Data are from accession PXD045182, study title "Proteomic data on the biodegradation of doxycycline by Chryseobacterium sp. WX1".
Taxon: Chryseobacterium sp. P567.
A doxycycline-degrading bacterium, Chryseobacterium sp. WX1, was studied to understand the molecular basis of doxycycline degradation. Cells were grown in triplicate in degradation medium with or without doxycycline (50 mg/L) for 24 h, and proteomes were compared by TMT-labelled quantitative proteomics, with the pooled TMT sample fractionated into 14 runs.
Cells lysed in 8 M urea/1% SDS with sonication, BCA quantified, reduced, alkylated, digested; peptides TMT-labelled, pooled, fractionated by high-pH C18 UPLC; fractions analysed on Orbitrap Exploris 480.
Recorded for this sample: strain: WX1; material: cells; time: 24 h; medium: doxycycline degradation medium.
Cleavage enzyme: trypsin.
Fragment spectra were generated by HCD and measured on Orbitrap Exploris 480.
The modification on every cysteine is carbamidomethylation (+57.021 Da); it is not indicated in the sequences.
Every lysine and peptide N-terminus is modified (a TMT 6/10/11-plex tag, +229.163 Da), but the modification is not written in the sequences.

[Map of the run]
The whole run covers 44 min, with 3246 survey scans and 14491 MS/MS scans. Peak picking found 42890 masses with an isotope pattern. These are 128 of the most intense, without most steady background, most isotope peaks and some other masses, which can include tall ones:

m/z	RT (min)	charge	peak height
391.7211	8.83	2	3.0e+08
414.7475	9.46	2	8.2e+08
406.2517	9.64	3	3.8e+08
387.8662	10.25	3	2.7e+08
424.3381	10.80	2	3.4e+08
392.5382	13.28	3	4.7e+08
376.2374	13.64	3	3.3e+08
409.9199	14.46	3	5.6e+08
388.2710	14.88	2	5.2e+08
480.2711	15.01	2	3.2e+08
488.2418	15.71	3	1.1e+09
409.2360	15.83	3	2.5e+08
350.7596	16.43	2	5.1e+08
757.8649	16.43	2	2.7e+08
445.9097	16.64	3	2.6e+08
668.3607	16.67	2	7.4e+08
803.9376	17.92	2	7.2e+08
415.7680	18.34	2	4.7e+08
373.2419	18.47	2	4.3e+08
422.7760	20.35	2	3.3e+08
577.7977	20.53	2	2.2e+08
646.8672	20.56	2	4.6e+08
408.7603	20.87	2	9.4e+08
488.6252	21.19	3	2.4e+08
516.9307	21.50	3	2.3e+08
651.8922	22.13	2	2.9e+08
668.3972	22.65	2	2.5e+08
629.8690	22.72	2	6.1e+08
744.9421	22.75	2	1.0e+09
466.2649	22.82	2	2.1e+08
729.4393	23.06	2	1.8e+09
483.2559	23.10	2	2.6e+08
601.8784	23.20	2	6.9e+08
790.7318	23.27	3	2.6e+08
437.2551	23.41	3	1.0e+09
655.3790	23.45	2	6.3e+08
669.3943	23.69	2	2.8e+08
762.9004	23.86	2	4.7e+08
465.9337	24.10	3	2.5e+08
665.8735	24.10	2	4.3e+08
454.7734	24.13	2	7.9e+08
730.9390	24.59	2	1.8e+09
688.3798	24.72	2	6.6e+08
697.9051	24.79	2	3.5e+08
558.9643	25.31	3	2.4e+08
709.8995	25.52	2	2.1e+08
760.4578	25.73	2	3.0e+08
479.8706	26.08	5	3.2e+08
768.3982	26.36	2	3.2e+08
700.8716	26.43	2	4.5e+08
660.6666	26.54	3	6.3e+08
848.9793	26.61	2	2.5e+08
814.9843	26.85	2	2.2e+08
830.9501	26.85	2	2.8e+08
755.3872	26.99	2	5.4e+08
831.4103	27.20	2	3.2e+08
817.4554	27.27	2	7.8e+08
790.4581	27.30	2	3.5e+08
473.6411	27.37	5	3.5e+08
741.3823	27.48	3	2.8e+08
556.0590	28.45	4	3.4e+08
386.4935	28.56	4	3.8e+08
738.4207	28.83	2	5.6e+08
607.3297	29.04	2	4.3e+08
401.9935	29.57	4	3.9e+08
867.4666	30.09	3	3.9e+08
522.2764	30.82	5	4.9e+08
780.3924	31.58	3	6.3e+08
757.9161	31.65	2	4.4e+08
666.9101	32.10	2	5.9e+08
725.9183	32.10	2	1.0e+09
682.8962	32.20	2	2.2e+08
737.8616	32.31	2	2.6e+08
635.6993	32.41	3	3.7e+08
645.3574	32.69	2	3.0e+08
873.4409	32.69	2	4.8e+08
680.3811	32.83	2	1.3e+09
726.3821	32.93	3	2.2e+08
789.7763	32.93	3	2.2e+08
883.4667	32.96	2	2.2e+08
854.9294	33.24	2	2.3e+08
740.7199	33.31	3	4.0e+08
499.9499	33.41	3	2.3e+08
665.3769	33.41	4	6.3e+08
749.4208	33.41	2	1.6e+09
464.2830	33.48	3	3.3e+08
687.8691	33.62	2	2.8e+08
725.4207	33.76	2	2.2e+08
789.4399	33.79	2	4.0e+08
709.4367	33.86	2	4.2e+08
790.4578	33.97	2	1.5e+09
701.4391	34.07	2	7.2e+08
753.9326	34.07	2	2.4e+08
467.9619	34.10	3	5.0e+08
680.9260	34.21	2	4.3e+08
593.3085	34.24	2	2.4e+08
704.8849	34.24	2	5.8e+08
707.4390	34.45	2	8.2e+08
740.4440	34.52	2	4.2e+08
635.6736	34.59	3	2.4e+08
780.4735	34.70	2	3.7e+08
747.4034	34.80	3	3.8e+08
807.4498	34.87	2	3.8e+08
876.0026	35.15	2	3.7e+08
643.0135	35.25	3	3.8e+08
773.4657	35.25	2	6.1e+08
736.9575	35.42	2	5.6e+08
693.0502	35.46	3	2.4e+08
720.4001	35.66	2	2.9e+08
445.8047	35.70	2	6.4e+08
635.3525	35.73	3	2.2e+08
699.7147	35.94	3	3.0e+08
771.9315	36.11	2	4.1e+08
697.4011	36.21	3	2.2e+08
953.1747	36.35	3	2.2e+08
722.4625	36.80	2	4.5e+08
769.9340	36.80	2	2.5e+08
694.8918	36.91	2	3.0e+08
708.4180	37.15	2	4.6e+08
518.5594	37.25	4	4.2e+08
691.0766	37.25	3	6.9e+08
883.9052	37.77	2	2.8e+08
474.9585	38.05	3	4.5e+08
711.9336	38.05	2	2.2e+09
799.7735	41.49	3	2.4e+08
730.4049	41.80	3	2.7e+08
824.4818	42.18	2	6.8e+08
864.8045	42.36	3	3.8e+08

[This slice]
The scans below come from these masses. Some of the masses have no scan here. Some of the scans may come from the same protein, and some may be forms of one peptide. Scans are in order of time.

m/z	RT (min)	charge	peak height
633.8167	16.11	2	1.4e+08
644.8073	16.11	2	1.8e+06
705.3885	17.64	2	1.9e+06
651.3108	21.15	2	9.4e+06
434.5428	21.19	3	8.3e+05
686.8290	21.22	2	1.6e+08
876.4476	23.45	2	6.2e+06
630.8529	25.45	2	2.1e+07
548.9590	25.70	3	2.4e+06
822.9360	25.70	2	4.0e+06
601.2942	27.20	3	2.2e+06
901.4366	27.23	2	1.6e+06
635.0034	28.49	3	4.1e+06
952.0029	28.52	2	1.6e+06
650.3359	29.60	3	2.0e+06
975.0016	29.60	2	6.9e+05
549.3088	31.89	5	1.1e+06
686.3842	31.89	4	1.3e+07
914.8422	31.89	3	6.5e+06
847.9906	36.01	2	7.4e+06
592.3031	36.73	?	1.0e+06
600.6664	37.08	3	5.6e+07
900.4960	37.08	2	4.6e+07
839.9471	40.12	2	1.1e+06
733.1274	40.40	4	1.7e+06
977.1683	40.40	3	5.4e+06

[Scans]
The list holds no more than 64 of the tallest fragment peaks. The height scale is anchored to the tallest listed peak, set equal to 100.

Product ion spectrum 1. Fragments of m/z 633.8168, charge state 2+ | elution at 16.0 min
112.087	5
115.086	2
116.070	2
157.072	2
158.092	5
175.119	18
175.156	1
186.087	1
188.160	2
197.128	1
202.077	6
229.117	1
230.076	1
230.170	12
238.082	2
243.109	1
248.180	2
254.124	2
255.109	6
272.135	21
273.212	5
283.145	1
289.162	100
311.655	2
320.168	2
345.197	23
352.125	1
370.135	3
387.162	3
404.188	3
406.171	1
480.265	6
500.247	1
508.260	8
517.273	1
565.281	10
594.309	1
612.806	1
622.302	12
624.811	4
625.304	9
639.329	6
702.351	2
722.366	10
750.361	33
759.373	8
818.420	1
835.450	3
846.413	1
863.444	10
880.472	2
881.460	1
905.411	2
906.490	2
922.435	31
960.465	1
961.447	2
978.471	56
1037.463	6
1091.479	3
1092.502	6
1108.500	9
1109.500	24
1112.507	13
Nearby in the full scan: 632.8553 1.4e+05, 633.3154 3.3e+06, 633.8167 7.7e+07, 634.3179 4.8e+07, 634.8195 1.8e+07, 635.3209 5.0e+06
Ranking:
#1 DYGGQLDNR	99%
From: succinate dehydrogenase (EU348_02085, A0A411DI48, Chryseobacterium indologenes)
Interpreted peaks: 112.087: imm. R-NH3, 158.092: y1-NH3, 175.119: y1, 186.087: internal GQ, 229.117: internal LD, 230.076: internal DN, 230.170: cleaved tag, 243.109: internal GGQ, 272.135: y2-NH3, 289.162: y2, 345.197: b1, 387.162: y3-NH3, 404.188: y3, 406.171: internal YGGQ, 480.265: a2, 500.247: y4-NH3, 508.260: b2, 517.273: y4, 565.281: b3, 594.309: a4, 622.302: b4, 624.811: precursor-H2O^2+, 625.304: precursor-NH3^2+, 702.351: y6, 722.366: a5, 750.361: b5, 759.373: y7, 835.450: a6, 846.413: b6-NH3, 863.444: b6, 905.411: y8-NH3, 922.435: y8, 960.465: b7-H2O, 961.447: b7-NH3, 978.471: b7

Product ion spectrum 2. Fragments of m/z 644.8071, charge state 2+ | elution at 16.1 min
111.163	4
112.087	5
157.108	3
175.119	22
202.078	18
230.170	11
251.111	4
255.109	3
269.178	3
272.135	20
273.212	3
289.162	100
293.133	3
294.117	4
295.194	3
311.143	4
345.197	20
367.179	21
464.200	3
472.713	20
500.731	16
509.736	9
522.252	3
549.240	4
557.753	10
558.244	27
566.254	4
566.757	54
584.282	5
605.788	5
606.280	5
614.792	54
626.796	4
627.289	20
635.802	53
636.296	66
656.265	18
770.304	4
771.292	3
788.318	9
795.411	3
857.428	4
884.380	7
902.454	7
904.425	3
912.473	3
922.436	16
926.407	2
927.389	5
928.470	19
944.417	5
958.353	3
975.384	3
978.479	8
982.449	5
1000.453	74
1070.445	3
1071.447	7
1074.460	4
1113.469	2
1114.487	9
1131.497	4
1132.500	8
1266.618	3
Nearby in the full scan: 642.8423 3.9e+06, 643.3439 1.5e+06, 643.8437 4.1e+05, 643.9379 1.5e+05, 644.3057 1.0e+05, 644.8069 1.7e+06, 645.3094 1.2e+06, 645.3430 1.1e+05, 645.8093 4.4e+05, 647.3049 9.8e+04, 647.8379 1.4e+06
Ranking: unidentified

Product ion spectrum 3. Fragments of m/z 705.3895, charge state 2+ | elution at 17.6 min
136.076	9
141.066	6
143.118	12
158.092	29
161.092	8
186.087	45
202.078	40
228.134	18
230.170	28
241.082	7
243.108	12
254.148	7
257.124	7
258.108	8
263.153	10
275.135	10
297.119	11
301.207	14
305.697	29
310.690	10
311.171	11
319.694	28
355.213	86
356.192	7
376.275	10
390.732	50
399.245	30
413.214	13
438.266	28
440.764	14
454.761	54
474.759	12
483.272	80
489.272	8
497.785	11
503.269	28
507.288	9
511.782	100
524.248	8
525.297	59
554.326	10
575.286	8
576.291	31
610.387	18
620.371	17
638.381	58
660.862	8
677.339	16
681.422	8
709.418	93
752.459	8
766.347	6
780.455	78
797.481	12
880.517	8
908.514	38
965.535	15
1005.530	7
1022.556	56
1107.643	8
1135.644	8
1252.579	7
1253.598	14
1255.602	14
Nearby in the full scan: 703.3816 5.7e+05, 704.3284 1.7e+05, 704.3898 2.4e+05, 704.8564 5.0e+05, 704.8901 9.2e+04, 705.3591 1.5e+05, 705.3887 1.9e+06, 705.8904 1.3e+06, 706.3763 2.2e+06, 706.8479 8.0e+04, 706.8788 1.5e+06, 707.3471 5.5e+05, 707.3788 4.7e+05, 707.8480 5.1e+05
Ranking:
#1 AHSIAAQGGINAA	99%
From: succinate dehydrogenase (EU348_02085, A0A411DI48, Chryseobacterium indologenes)
Interpreted peaks: 158.092: internal QG-CO, 161.092: y2, 186.087: internal QG, 228.134: internal IN, 230.170: cleaved tag, 243.108: internal QGG, 257.124: y3-H2O, 258.108: y3-NH3, 275.135: y3, 301.207: b1, 356.192: internal QGGI, 390.732: b6^2+, 438.266: b2, 454.761: b7^2+, 474.759: b8-NH3^2+, 483.272: b8^2+, 503.269: b9-NH3^2+, 507.288: b3-H2O, 511.782: b9^2+, 525.297: b3, 610.387: a4, 620.371: b4-H2O, 638.381: b4, 660.862: b12^2+, 681.422: a5, 709.418: b5, 752.459: a6, 780.455: b6, 880.517: a7, 908.514: b7, 965.535: b8, 1005.530: b9-NH3, 1022.556: b9, 1107.643: a10, 1135.644: b10

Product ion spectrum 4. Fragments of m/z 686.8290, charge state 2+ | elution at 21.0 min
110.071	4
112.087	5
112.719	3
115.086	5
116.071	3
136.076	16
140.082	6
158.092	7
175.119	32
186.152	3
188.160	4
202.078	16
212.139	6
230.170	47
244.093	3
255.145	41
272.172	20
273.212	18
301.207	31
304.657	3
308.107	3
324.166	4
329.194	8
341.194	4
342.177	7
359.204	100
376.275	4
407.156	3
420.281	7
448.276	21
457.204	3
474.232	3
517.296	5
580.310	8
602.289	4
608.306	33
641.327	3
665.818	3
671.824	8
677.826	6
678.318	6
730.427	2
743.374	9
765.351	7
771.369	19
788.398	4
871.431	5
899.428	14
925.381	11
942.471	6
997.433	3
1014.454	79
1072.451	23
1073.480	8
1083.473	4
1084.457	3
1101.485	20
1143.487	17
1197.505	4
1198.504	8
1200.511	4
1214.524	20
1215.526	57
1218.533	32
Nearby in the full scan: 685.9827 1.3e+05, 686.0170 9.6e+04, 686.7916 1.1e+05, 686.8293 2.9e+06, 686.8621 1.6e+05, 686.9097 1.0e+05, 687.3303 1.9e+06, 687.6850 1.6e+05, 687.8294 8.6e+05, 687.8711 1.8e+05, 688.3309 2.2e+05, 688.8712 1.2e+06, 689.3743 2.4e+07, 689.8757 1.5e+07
Ranking:
#1 AFCYQDSPR	99%
From: succinate dehydrogenase (EU348_02085, A0A411DI48, Chryseobacterium indologenes)
Interpreted peaks: 112.087: imm. R-NH3, 136.076: imm. Y, 158.092: y1-NH3, 175.119: y1, 230.170: cleaved tag, 244.093: internal QD, 255.145: y2-NH3, 272.172: y2, 273.212: a1, 301.207: b1, 308.107: internal FC, 341.194: y3-H2O, 342.177: y3-NH3, 359.204: y3, 407.156: internal YQD, 420.281: a2, 448.276: b2, 457.204: y4-NH3, 474.232: y4, 580.310: a3, 602.289: y5, 608.306: b3, 677.826: precursor-H2O^2+, 678.318: precursor-NH3^2+, 743.374: a4, 765.351: y6, 771.369: b4, 871.431: a5, 899.428: b5, 925.381: y7, 997.433: b6-NH3, 1014.454: b6, 1072.451: y8, 1083.473: b7-H2O, 1084.457: b7-NH3, 1101.485: b7

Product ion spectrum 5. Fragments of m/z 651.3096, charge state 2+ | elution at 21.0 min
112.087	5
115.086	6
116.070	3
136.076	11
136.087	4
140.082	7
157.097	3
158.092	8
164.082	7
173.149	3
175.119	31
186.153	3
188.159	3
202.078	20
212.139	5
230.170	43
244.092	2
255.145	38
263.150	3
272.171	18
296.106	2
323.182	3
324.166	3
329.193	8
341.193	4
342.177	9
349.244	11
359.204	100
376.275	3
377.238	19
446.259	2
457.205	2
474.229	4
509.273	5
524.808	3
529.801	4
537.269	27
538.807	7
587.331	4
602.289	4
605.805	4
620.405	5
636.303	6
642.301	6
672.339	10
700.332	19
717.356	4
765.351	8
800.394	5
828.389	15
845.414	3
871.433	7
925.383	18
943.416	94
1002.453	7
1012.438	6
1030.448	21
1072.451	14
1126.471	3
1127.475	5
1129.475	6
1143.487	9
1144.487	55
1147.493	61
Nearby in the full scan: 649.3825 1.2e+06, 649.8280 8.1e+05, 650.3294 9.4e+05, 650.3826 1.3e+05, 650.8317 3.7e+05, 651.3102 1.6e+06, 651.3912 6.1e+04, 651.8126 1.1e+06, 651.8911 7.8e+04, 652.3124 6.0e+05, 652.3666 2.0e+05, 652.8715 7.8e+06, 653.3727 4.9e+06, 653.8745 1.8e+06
Relative to scan 4, this peptide measures about 71.04 Da lighter. Shared peaks include scan 4's y1, y2, y3, y4, y5, y6 and y7. Shifted by that mass: scan 4's b2 to 377.238 (b1 here), b3 to 537.269 (b2 here), b4 to 700.332 (b3 here), b5 to 828.389 (b4 here), b6 to 943.416 (b5 here).
Ranking:
#1 FCYQDSPR	99%
From: succinate dehydrogenase (EU348_02085, A0A411DI48, Chryseobacterium indologenes)
Interpreted peaks: 112.087: imm. R-NH3, 136.076: imm. Y, 158.092: y1-NH3, 175.119: y1, 230.170: cleaved tag, 244.092: internal QD, 255.145: y2-NH3, 272.171: y2, 341.193: y3-H2O, 342.177: y3-NH3, 349.244: a1, 359.204: y3, 377.238: b1, 457.205: y4-NH3, 474.229: y4, 509.273: a2, 537.269: b2, 602.289: y5, 642.301: precursor-H2O^2+, 672.339: a3, 700.332: b3, 765.351: y6, 800.394: a4, 828.389: b4, 925.383: y7, 943.416: b5, 1002.453: a6, 1012.438: b6-H2O, 1030.448: b6

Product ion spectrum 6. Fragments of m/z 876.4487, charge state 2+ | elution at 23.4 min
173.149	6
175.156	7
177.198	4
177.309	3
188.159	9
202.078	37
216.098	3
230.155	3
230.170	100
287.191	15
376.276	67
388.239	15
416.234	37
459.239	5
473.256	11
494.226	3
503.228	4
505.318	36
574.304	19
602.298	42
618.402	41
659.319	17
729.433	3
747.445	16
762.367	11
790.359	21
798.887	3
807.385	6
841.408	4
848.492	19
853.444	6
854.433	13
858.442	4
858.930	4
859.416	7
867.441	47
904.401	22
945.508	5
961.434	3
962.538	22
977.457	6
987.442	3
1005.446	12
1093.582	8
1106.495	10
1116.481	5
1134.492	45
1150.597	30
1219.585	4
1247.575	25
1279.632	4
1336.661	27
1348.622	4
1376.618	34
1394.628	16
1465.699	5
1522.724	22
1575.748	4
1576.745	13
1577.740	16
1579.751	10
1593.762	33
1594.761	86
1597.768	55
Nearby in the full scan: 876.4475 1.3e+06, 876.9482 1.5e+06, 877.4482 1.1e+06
Ranking:
#1 GEGEGMNTELEK	99%
From: succinate dehydrogenase (EU348_02085, A0A411DI48, Chryseobacterium indologenes)
Interpreted peaks: 216.098: internal NT, 230.170: cleaved tag, 287.191: b1, 376.276: y1, 388.239: a2, 416.234: b2, 473.256: b3, 505.318: y2, 574.304: a4, 602.298: b4, 618.402: y3, 659.319: b5, 729.433: y4-H2O, 747.445: y4, 762.367: a6, 790.359: b6, 848.492: y5, 867.441: precursor-H2O^2+, 904.401: b7, 945.508: y6-NH3, 962.538: y6, 977.457: a8, 987.442: b8-H2O, 1005.446: b8, 1093.582: y7, 1106.495: a9, 1116.481: b9-H2O, 1134.492: b9, 1150.597: y8, 1219.585: a10, 1247.575: b10, 1279.632: y9, 1336.661: y10, 1348.622: a11, 1376.618: b11, 1465.699: y11

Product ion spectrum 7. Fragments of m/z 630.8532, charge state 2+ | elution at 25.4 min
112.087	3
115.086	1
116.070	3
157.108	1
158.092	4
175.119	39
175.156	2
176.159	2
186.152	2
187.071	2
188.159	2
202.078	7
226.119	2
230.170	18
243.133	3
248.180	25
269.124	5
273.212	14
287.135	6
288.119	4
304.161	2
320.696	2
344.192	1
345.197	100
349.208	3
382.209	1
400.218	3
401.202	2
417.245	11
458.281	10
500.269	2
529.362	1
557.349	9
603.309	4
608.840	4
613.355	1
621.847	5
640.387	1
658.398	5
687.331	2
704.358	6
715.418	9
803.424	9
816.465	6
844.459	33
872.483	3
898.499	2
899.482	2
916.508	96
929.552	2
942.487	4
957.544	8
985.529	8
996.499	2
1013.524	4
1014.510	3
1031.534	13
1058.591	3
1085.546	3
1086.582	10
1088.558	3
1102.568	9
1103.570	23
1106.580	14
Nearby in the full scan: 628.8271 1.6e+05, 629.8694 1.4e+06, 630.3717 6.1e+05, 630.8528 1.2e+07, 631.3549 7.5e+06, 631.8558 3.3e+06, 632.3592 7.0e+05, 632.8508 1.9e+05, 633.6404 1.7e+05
Ranking:
#1 N(deam)LVTGEIER	99%
From: succinate dehydrogenase (EU348_02085, A0A411DI48, Chryseobacterium indologenes)
Interpreted peaks: 112.087: imm. R-NH3, 157.108: y1-H2O, 158.092: y1-NH3, 175.119: y1, 187.071: internal GE, 230.170: cleaved tag, 243.133: internal EI, 287.135: y2-NH3, 288.119: internal TGE, 304.161: y2, 345.197: b1, 400.218: y3-NH3, 401.202: internal TGEI, 417.245: y3, 458.281: b2, 557.349: b3, 603.309: y5, 621.847: precursor-H2O^2+, 640.387: b4-H2O, 658.398: b4, 687.331: y6-NH3, 704.358: y6, 715.418: b5, 803.424: y7, 816.465: a6, 844.459: b6, 898.499: y8-H2O, 899.482: y8-NH3, 916.508: y8, 929.552: a7, 957.544: b7, 1058.591: a8, 1086.582: b8

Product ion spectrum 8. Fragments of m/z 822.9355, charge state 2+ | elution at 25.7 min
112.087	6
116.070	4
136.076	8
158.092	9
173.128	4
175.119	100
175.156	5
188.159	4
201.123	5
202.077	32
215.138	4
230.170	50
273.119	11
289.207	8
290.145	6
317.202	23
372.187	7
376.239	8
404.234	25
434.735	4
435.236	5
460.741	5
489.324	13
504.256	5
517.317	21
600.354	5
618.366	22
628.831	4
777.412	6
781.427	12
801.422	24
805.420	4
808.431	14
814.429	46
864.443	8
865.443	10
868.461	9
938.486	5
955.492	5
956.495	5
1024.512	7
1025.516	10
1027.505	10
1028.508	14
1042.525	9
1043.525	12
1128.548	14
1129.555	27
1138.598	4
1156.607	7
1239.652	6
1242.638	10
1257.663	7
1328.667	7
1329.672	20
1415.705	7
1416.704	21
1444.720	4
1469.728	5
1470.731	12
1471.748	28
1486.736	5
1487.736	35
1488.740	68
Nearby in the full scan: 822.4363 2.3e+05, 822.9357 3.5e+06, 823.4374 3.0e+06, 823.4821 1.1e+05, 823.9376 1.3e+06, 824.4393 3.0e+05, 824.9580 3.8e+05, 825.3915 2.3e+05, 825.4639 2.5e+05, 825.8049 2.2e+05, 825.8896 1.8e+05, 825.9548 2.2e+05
Ranking:
#1 SSITYSSSLTVDR	99%
From: SusC/RagA family TonB-linked outer membrane protein (EU348_17845, A0A411DRF0, Chryseobacterium indologenes)
Interpreted peaks: 112.087: imm. R-NH3, 136.076: imm. Y, 158.092: y1-NH3, 173.128: internal SI-CO, 175.119: y1, 201.123: internal SI, 215.138: internal IT, 230.170: cleaved tag, 273.119: y2-NH3, 289.207: a1, 290.145: y2, 317.202: b1, 372.187: y3-NH3, 376.239: a2, 404.234: b2, 489.324: a3, 517.317: b3, 600.354: b4-H2O, 618.366: b4, 777.412: y7, 781.427: b5, 814.429: precursor-NH3^2+, 864.443: y8, 868.461: b6, 955.492: b7, 956.495: b7 isotope, 1024.512: b8-H2O, 1027.505: y9, 1042.525: b8, 1128.548: y10, 1328.667: y12

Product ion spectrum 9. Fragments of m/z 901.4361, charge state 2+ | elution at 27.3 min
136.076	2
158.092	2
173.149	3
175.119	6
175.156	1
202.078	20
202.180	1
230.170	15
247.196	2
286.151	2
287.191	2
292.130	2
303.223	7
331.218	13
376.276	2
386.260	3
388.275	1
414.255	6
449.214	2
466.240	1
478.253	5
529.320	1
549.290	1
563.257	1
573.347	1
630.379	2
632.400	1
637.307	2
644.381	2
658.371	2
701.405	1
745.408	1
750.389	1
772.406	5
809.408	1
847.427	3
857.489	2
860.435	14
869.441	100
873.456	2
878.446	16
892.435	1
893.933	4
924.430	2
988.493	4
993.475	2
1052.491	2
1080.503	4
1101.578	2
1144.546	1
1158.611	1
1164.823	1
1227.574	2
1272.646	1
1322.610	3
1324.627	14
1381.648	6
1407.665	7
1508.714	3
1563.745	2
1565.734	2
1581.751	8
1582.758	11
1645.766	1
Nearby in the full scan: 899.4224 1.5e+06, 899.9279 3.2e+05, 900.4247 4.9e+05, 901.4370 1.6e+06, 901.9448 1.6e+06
Ranking:
#1 TM(ox)PFSDQIGNYQR	99%
From: Oleate hydratase (EU348_03940, A0A411DJC5, Chryseobacterium indologenes)
Interpreted peaks: 136.076: imm. Y, 158.092: y1-NH3, 175.119: y1, 230.170: cleaved tag, 286.151: y2-NH3, 303.223: a1, 331.218: b1, 414.255: b2-CH4SO, 449.214: y3-NH3, 466.240: y3, 478.253: b2, 563.257: y4-NH3, 637.307: y5, 658.371: b4-CH4SO, 745.408: b5-CH4SO, 750.389: y6, 809.408: b5, 860.435: b6-CH4SO, 869.441: precursor-CH4SO^2+, 878.446: y7, 892.435: precursor-H2O^2+, 924.430: b6, 988.493: b7-CH4SO, 993.475: y8, 1052.491: b7, 1080.503: y9, 1101.578: b8-CH4SO, 1227.574: y10, 1272.646: b10-CH4SO, 1324.627: y11, 1407.665: y12-CH4SO

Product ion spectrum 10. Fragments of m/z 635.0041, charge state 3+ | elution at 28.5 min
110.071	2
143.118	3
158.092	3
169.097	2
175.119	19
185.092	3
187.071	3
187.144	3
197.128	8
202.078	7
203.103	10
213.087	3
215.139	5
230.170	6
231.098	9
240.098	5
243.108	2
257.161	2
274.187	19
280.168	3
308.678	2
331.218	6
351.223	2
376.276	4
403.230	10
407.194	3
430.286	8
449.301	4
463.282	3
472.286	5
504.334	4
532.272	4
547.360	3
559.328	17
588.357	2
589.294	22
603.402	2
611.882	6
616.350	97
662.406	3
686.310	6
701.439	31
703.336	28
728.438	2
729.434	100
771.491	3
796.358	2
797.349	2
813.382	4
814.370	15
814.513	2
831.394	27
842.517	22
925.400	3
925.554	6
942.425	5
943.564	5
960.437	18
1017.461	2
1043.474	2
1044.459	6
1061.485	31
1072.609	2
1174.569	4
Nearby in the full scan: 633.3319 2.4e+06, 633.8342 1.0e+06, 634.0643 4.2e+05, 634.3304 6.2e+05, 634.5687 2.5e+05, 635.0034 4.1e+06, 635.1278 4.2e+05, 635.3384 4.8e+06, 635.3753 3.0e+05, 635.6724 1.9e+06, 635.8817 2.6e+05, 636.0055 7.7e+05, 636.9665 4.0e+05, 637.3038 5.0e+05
Ranking:
#1 TVEGIITEQNGEEVR	99%
From: Oleate hydratase (EU348_03940, A0A411DJC5, Chryseobacterium indologenes)
Interpreted peaks: 158.092: y1-NH3, 175.119: y1, 187.071: internal EG, 187.144: internal IT-CO, 197.128: internal IT-H2O, 203.103: internal TE-CO, 213.087: internal TE-H2O, 215.139: internal IT, 230.170: cleaved tag, 231.098: internal TE, 243.108: internal QN, 257.161: y2-NH3, 274.187: y2, 331.218: b1, 403.230: y3, 407.194: y7-H2O^2+, 430.286: b2, 532.272: y4, 559.328: b3, 588.357: a4, 589.294: y5, 616.350: b4, 686.310: y6-NH3, 701.439: a5, 703.336: y6, 729.434: b5, 813.382: y7-H2O, 814.370: y7-NH3, 831.394: y7, 842.517: b6, 925.554: b7-H2O, 942.425: y8-H2O, 943.564: b7, 960.437: y8, 1043.474: y9-H2O, 1044.459: y9-NH3, 1061.485: y9, 1072.609: b8, 1174.569: y10

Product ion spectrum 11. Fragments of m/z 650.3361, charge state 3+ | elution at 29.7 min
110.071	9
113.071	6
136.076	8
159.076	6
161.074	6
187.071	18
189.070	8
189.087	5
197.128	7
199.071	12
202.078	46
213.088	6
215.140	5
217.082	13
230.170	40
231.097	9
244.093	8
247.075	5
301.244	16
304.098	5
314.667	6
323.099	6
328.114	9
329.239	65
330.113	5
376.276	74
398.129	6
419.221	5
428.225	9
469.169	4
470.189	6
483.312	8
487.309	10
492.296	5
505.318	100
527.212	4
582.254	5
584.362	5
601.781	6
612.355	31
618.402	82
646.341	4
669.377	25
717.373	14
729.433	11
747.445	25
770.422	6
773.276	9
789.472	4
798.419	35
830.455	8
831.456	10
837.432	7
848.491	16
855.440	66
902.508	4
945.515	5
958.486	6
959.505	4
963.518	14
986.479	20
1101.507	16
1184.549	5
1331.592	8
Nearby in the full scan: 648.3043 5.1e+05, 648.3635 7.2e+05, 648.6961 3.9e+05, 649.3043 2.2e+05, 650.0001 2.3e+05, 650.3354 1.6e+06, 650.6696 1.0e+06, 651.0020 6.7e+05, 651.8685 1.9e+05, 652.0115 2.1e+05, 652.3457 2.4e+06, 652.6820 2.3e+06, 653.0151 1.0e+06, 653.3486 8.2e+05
Against scan 6, the neutral mass is about 197.10 Da heavier. Shared peaks include that scan's y1, y2, y3, y4 and y5. Moved by the same mass: that scan's b7 to 1101.507 (b9 here), b9 to 1331.592 (b11 here).
Ranking:
#1 VPGEGEGMN(deam)TELEK	99%
From: succinate dehydrogenase (EU348_02085, A0A411DI48, Chryseobacterium indologenes)
Interpreted peaks: 159.076: internal GE-CO, 161.074: internal GM-CO, 187.071: internal GE, 189.070: internal GM, 189.087: internal N(deam)T-CO, 199.071: internal N(deam)T-H2O, 213.088: internal TE-H2O, 217.082: internal N(deam)T, 230.170: cleaved tag, 231.097: internal TE, 244.093: internal GEG, 247.075: internal MN(deam), 301.244: a1, 304.098: internal GMN(deam), 329.239: b1, 376.276: y1, 470.189: internal PGEGE, 483.312: b3, 487.309: y2-H2O, 505.318: y2, 527.212: internal PGEGEG, 584.362: a4, 612.355: b4, 618.402: y3, 669.377: b5, 729.433: y4-H2O, 747.445: y4, 770.422: a6, 798.419: b6, 837.432: b7-H2O, 848.491: y5, 855.440: b7, 945.515: y6-H2O, 958.486: a8, 963.518: y6, 986.479: b8, 1101.507: b9, 1184.549: b10-H2O, 1331.592: b11

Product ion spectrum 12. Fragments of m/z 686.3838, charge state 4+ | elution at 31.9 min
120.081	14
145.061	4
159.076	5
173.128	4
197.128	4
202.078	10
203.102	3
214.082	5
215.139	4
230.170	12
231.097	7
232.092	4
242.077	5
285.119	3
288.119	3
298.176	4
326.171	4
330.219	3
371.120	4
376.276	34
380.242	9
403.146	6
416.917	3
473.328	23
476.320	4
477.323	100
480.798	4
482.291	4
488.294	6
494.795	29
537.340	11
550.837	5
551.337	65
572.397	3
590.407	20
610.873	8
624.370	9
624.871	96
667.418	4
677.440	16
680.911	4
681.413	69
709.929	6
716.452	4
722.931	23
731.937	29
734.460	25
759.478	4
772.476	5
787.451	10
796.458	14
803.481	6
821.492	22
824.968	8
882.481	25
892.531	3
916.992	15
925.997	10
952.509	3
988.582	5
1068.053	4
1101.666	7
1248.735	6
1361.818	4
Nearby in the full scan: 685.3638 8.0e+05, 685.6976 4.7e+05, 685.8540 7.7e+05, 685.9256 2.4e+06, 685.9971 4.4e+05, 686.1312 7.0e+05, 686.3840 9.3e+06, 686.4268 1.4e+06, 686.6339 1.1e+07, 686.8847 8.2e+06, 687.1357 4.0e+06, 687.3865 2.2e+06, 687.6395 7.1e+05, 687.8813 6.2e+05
Ranking:
#1 KGDTQIFITEGDSASGSITK	99%
From: DNA topoisomerase (ATP-hydrolyzing) (AOB46_00075, A0A0N0ZYD3, Chryseobacterium indologenes)
Interpreted peaks: 120.081: imm. F, 145.061: internal SG, 159.076: internal SA, 197.128: internal IT-H2O, 203.102: internal TE-CO, 214.082: internal SGS-H2O, 215.139: internal IT, 230.170: cleaved tag, 231.097: internal TE, 232.092: internal SGS, 288.119: internal TEG, 330.219: y4-H2O^2+, 376.276: y1, 380.242: b3^2+, 403.146: internal TEGD, 477.323: y2, 494.795: b5^2+, 551.337: b6^2+, 572.397: y3-H2O, 590.407: y3, 624.871: b7^2+, 677.440: y4, 681.413: b8^2+, 716.452: y5-H2O, 722.931: b9-H2O^2+, 731.937: b9^2+, 734.460: y5, 759.478: b3, 787.451: b10-H2O^2+, 796.458: b10^2+, 803.481: y6-H2O, 821.492: y6, 824.968: b11^2+, 882.481: b12^2+, 892.531: y7, 916.992: b13-H2O^2+, 925.997: b13^2+, 952.509: b14-H2O^2+, 988.582: b5, 1068.053: b17-H2O^2+, 1101.666: b6, 1248.735: b7, 1361.818: b8

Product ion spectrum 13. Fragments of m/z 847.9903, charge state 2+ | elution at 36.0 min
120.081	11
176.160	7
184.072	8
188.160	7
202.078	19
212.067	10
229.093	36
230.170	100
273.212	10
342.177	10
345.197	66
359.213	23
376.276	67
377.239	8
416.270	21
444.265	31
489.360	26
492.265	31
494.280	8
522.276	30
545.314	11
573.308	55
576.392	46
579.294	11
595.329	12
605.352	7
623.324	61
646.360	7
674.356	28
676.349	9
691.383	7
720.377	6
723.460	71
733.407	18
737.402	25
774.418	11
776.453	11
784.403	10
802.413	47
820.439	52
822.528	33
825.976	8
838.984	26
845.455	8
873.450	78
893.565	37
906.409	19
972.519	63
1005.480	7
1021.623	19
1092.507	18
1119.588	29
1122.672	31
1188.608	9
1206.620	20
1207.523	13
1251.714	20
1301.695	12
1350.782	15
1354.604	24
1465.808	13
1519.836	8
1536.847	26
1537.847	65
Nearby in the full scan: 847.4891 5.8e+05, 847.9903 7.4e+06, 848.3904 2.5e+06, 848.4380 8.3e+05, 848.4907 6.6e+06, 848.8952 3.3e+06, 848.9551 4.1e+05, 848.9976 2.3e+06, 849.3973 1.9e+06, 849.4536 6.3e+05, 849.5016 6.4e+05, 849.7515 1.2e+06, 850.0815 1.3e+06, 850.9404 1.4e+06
Ranking:
#1 DVETQAVFSLK	99%
From: DNA topoisomerase (ATP-hydrolyzing) (AOB46_00075, A0A0N0ZYD3, Chryseobacterium indologenes)
Interpreted peaks: 120.081: imm. F, 230.170: cleaved tag, 345.197: b1, 376.276: y1, 416.270: a2, 444.265: b2, 489.360: y2, 545.314: a3, 573.308: b3, 576.392: y3, 646.360: a4, 674.356: b4, 723.460: y4, 774.418: a5, 784.403: b5-H2O, 802.413: b5, 822.528: y5, 838.984: precursor-H2O^2+, 845.455: a6, 873.450: b6, 893.565: y6, 972.519: b7, 1021.623: y7, 1119.588: b8, 1122.672: y8, 1188.608: b9-H2O, 1206.620: b9, 1251.714: y9, 1301.695: b10-H2O, 1350.782: y10

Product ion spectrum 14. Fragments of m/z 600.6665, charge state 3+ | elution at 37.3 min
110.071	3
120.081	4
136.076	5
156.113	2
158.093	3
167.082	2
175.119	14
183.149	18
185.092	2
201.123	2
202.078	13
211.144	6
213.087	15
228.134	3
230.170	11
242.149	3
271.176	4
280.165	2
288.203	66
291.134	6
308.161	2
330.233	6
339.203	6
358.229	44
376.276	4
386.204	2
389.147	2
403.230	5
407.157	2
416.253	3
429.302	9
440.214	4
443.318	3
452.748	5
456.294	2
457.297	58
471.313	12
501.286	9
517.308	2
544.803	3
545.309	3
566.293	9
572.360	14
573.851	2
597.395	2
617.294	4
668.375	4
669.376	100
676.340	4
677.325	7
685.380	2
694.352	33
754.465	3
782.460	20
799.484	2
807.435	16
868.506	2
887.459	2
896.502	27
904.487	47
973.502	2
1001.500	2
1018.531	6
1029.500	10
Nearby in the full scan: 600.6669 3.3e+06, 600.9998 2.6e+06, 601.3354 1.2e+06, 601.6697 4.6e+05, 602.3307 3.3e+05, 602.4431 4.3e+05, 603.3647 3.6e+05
Ranking:
#1 QVPDINPLQYDIR	99%
From: Oleate hydratase (EU348_03940, A0A411DJC5, Chryseobacterium indologenes)
Interpreted peaks: 136.076: imm. Y, 158.093: y1-NH3, 175.119: y1, 183.149: internal PL-CO, 185.092: internal PD-CO, 211.144: internal PL, 213.087: internal PD, 228.134: internal IN, 230.170: cleaved tag, 242.149: internal LQ, 271.176: y2-NH3, 288.203: y2, 330.233: a1, 339.203: internal PLQ, 358.229: b1, 386.204: y3-NH3, 403.230: y3, 407.157: internal QYD, 429.302: a2, 440.214: internal PDIN, 452.748: y7^2+, 457.297: b2, 566.293: y4, 617.294: internal PLQYD, 669.376: b4, 676.340: y5-H2O, 677.325: y5-NH3, 694.352: y5, 754.465: a5, 782.460: b5, 807.435: y6, 868.506: a6, 887.459: y7-NH3, 896.502: b6, 904.487: y7, 1001.500: y8-NH3, 1018.531: y8

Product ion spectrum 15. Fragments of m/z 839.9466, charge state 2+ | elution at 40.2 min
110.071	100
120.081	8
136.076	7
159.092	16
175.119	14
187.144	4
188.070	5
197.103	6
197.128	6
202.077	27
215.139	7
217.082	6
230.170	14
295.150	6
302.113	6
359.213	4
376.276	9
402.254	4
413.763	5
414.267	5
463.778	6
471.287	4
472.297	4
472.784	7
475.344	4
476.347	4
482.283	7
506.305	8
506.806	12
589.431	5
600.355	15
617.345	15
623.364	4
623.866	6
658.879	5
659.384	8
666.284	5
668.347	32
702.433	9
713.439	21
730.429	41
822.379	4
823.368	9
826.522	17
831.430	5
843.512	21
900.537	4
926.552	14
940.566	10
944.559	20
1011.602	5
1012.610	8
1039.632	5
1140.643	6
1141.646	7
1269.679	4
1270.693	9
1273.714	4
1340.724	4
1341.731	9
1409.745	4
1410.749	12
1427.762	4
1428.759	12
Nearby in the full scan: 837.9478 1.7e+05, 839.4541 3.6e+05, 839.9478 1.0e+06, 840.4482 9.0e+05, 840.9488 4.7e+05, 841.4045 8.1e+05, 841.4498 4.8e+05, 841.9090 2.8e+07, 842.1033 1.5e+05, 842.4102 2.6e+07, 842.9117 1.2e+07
Ranking:
#1 TATGGIITITDSNW	85%
From: Oleate hydratase (EU348_03940, A0A411DJC5, Chryseobacterium indologenes)
Interpreted peaks: 159.092: imm. W, 230.170: cleaved tag, 302.113: y2-NH3, 402.254: b2, 617.345: b5, 702.433: a6, 730.429: b6, 831.430: precursor-NH3^2+, 843.512: b7, 926.552: b8-H2O, 944.559: b8, 1039.632: b9-H2O, 1273.714: b11

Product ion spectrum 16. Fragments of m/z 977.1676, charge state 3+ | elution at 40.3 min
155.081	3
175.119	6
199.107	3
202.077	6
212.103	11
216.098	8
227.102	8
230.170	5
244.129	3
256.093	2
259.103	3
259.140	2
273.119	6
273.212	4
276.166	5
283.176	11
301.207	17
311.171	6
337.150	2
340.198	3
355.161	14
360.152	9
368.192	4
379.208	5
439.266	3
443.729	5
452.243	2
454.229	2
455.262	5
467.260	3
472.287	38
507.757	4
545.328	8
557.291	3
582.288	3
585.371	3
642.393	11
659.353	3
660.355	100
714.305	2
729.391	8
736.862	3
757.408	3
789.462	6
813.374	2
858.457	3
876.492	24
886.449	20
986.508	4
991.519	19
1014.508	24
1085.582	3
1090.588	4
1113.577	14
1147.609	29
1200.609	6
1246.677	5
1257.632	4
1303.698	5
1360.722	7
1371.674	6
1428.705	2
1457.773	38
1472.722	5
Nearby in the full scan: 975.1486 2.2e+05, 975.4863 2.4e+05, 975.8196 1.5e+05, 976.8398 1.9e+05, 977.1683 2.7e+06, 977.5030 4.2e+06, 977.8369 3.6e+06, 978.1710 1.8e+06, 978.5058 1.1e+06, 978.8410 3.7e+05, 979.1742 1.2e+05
Ranking:
#1 APFDPEQVSGNTPGGVGVDSFGLPVTR	99%
From: SusC/RagA family TonB-linked outer membrane protein (EU348_17845, A0A411DRF0, Chryseobacterium indologenes)
Interpreted peaks: 155.081: internal PG, 175.119: y1, 199.107: internal TP, 212.103: internal PGG, 216.098: internal NT, 227.102: internal PE, 230.170: cleaved tag, 244.129: internal VSG, 259.103: internal SGN, 259.140: y2-NH3, 273.119: internal GNT, 273.212: a1, 276.166: y2, 301.207: b1, 311.171: internal PGGV, 337.150: internal PEQ-H2O, 355.161: internal PEQ, 360.152: internal PFD, 368.192: internal PGGVG, 454.229: internal PEQV, 455.262: y4-NH3, 467.260: internal PGGVGV, 472.287: y4, 545.328: b3, 585.371: y5, 642.393: y6, 660.355: b4, 714.305: internal PFDPEQ, 729.391: y15^2+, 757.408: b5, 789.462: y7, 858.457: a6, 876.492: y8, 886.449: b6, 986.508: a7, 991.519: y9, 1014.508: b7, 1085.582: a8, 1090.588: y10, 1113.577: b8, 1147.609: y11, 1200.609: b9, 1246.677: y12, 1257.632: b10, 1303.698: y13, 1360.722: y14, 1371.674: b11, 1457.773: y15, 1472.722: b12

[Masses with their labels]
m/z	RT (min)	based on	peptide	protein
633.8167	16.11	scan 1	DYGGQLDNR	succinate dehydrogenase (A0A411DI48)
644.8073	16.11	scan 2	not assigned	-
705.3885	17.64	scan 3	AHSIAAQGGINAA	succinate dehydrogenase (A0A411DI48)
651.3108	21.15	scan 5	FCYQDSPR	succinate dehydrogenase (A0A411DI48)
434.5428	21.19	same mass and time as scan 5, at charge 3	FCYQDSPR	succinate dehydrogenase (A0A411DI48)
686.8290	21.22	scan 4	AFCYQDSPR	succinate dehydrogenase (A0A411DI48)
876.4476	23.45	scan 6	GEGEGMNTELEK	succinate dehydrogenase (A0A411DI48)
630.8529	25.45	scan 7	N(deam)LVTGEIER	succinate dehydrogenase (A0A411DI48)
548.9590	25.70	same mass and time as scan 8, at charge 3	SSITYSSSLTVDR	SusC/RagA family TonB-linked outer membrane protein (A0A411DRF0)
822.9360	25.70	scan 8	SSITYSSSLTVDR	SusC/RagA family TonB-linked outer membrane protein (A0A411DRF0)
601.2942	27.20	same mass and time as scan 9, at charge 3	TM(ox)PFSDQIGNYQR	Oleate hydratase (A0A411DJC5)
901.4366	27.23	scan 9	TM(ox)PFSDQIGNYQR	Oleate hydratase (A0A411DJC5)
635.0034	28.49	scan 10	TVEGIITEQNGEEVR	Oleate hydratase (A0A411DJC5)
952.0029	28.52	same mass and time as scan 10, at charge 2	TVEGIITEQNGEEVR	Oleate hydratase (A0A411DJC5)
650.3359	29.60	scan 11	VPGEGEGMN(deam)TELEK	succinate dehydrogenase (A0A411DI48)
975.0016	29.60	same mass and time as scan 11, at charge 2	VPGEGEGMN(deam)TELEK	succinate dehydrogenase (A0A411DI48)
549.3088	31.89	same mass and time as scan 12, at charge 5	KGDTQIFITEGDSASGSITK	DNA topoisomerase (ATP-hydrolyzing) (A0A0N0ZYD3)
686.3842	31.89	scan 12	KGDTQIFITEGDSASGSITK	DNA topoisomerase (ATP-hydrolyzing) (A0A0N0ZYD3)
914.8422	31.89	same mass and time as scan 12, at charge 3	KGDTQIFITEGDSASGSITK	DNA topoisomerase (ATP-hydrolyzing) (A0A0N0ZYD3)
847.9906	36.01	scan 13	DVETQAVFSLK	DNA topoisomerase (ATP-hydrolyzing) (A0A0N0ZYD3)
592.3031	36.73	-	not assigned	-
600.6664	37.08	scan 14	QVPDINPLQYDIR	Oleate hydratase (A0A411DJC5)
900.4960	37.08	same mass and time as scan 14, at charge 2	QVPDINPLQYDIR	Oleate hydratase (A0A411DJC5)
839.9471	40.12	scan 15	TATGGIITITDSNW	Oleate hydratase (A0A411DJC5)
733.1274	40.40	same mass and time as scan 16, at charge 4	APFDPEQVSGNTPGGVGVDSFGLPVTR	SusC/RagA family TonB-linked outer membrane protein (A0A411DRF0)
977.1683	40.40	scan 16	APFDPEQVSGNTPGGVGVDSFGLPVTR	SusC/RagA family TonB-linked outer membrane protein (A0A411DRF0)

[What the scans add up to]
- Scans 1, 3, 4, 5, 6, 7 and 11: 7 peptides of succinate dehydrogenase (EU348_02085, A0A411DI48, Chryseobacterium indologenes). These scans cover residues 62-70, 72-84, 138-146, 209-217 and 574-587 of its 670 residues.
- Scans 8 and 16: 2 peptides of SusC/RagA family TonB-linked outer membrane protein (EU348_17845, A0A411DRF0, Chryseobacterium indologenes). These scans cover residues 183-195 and 950-976 of its 986 residues.
- Scans 9, 10, 14 and 15: 4 peptides of Oleate hydratase (EU348_03940, A0A411DJC5, Chryseobacterium indologenes). These scans cover residues 39-51, 303-317, 418-431 and 570-582 of its 642 residues.
- Scans 12 and 13: 2 peptides of DNA topoisomerase (ATP-hydrolyzing) (AOB46_00075, A0A0N0ZYD3, Chryseobacterium indologenes). These scans cover residues 406-425 and 428-438 of its 628 residues.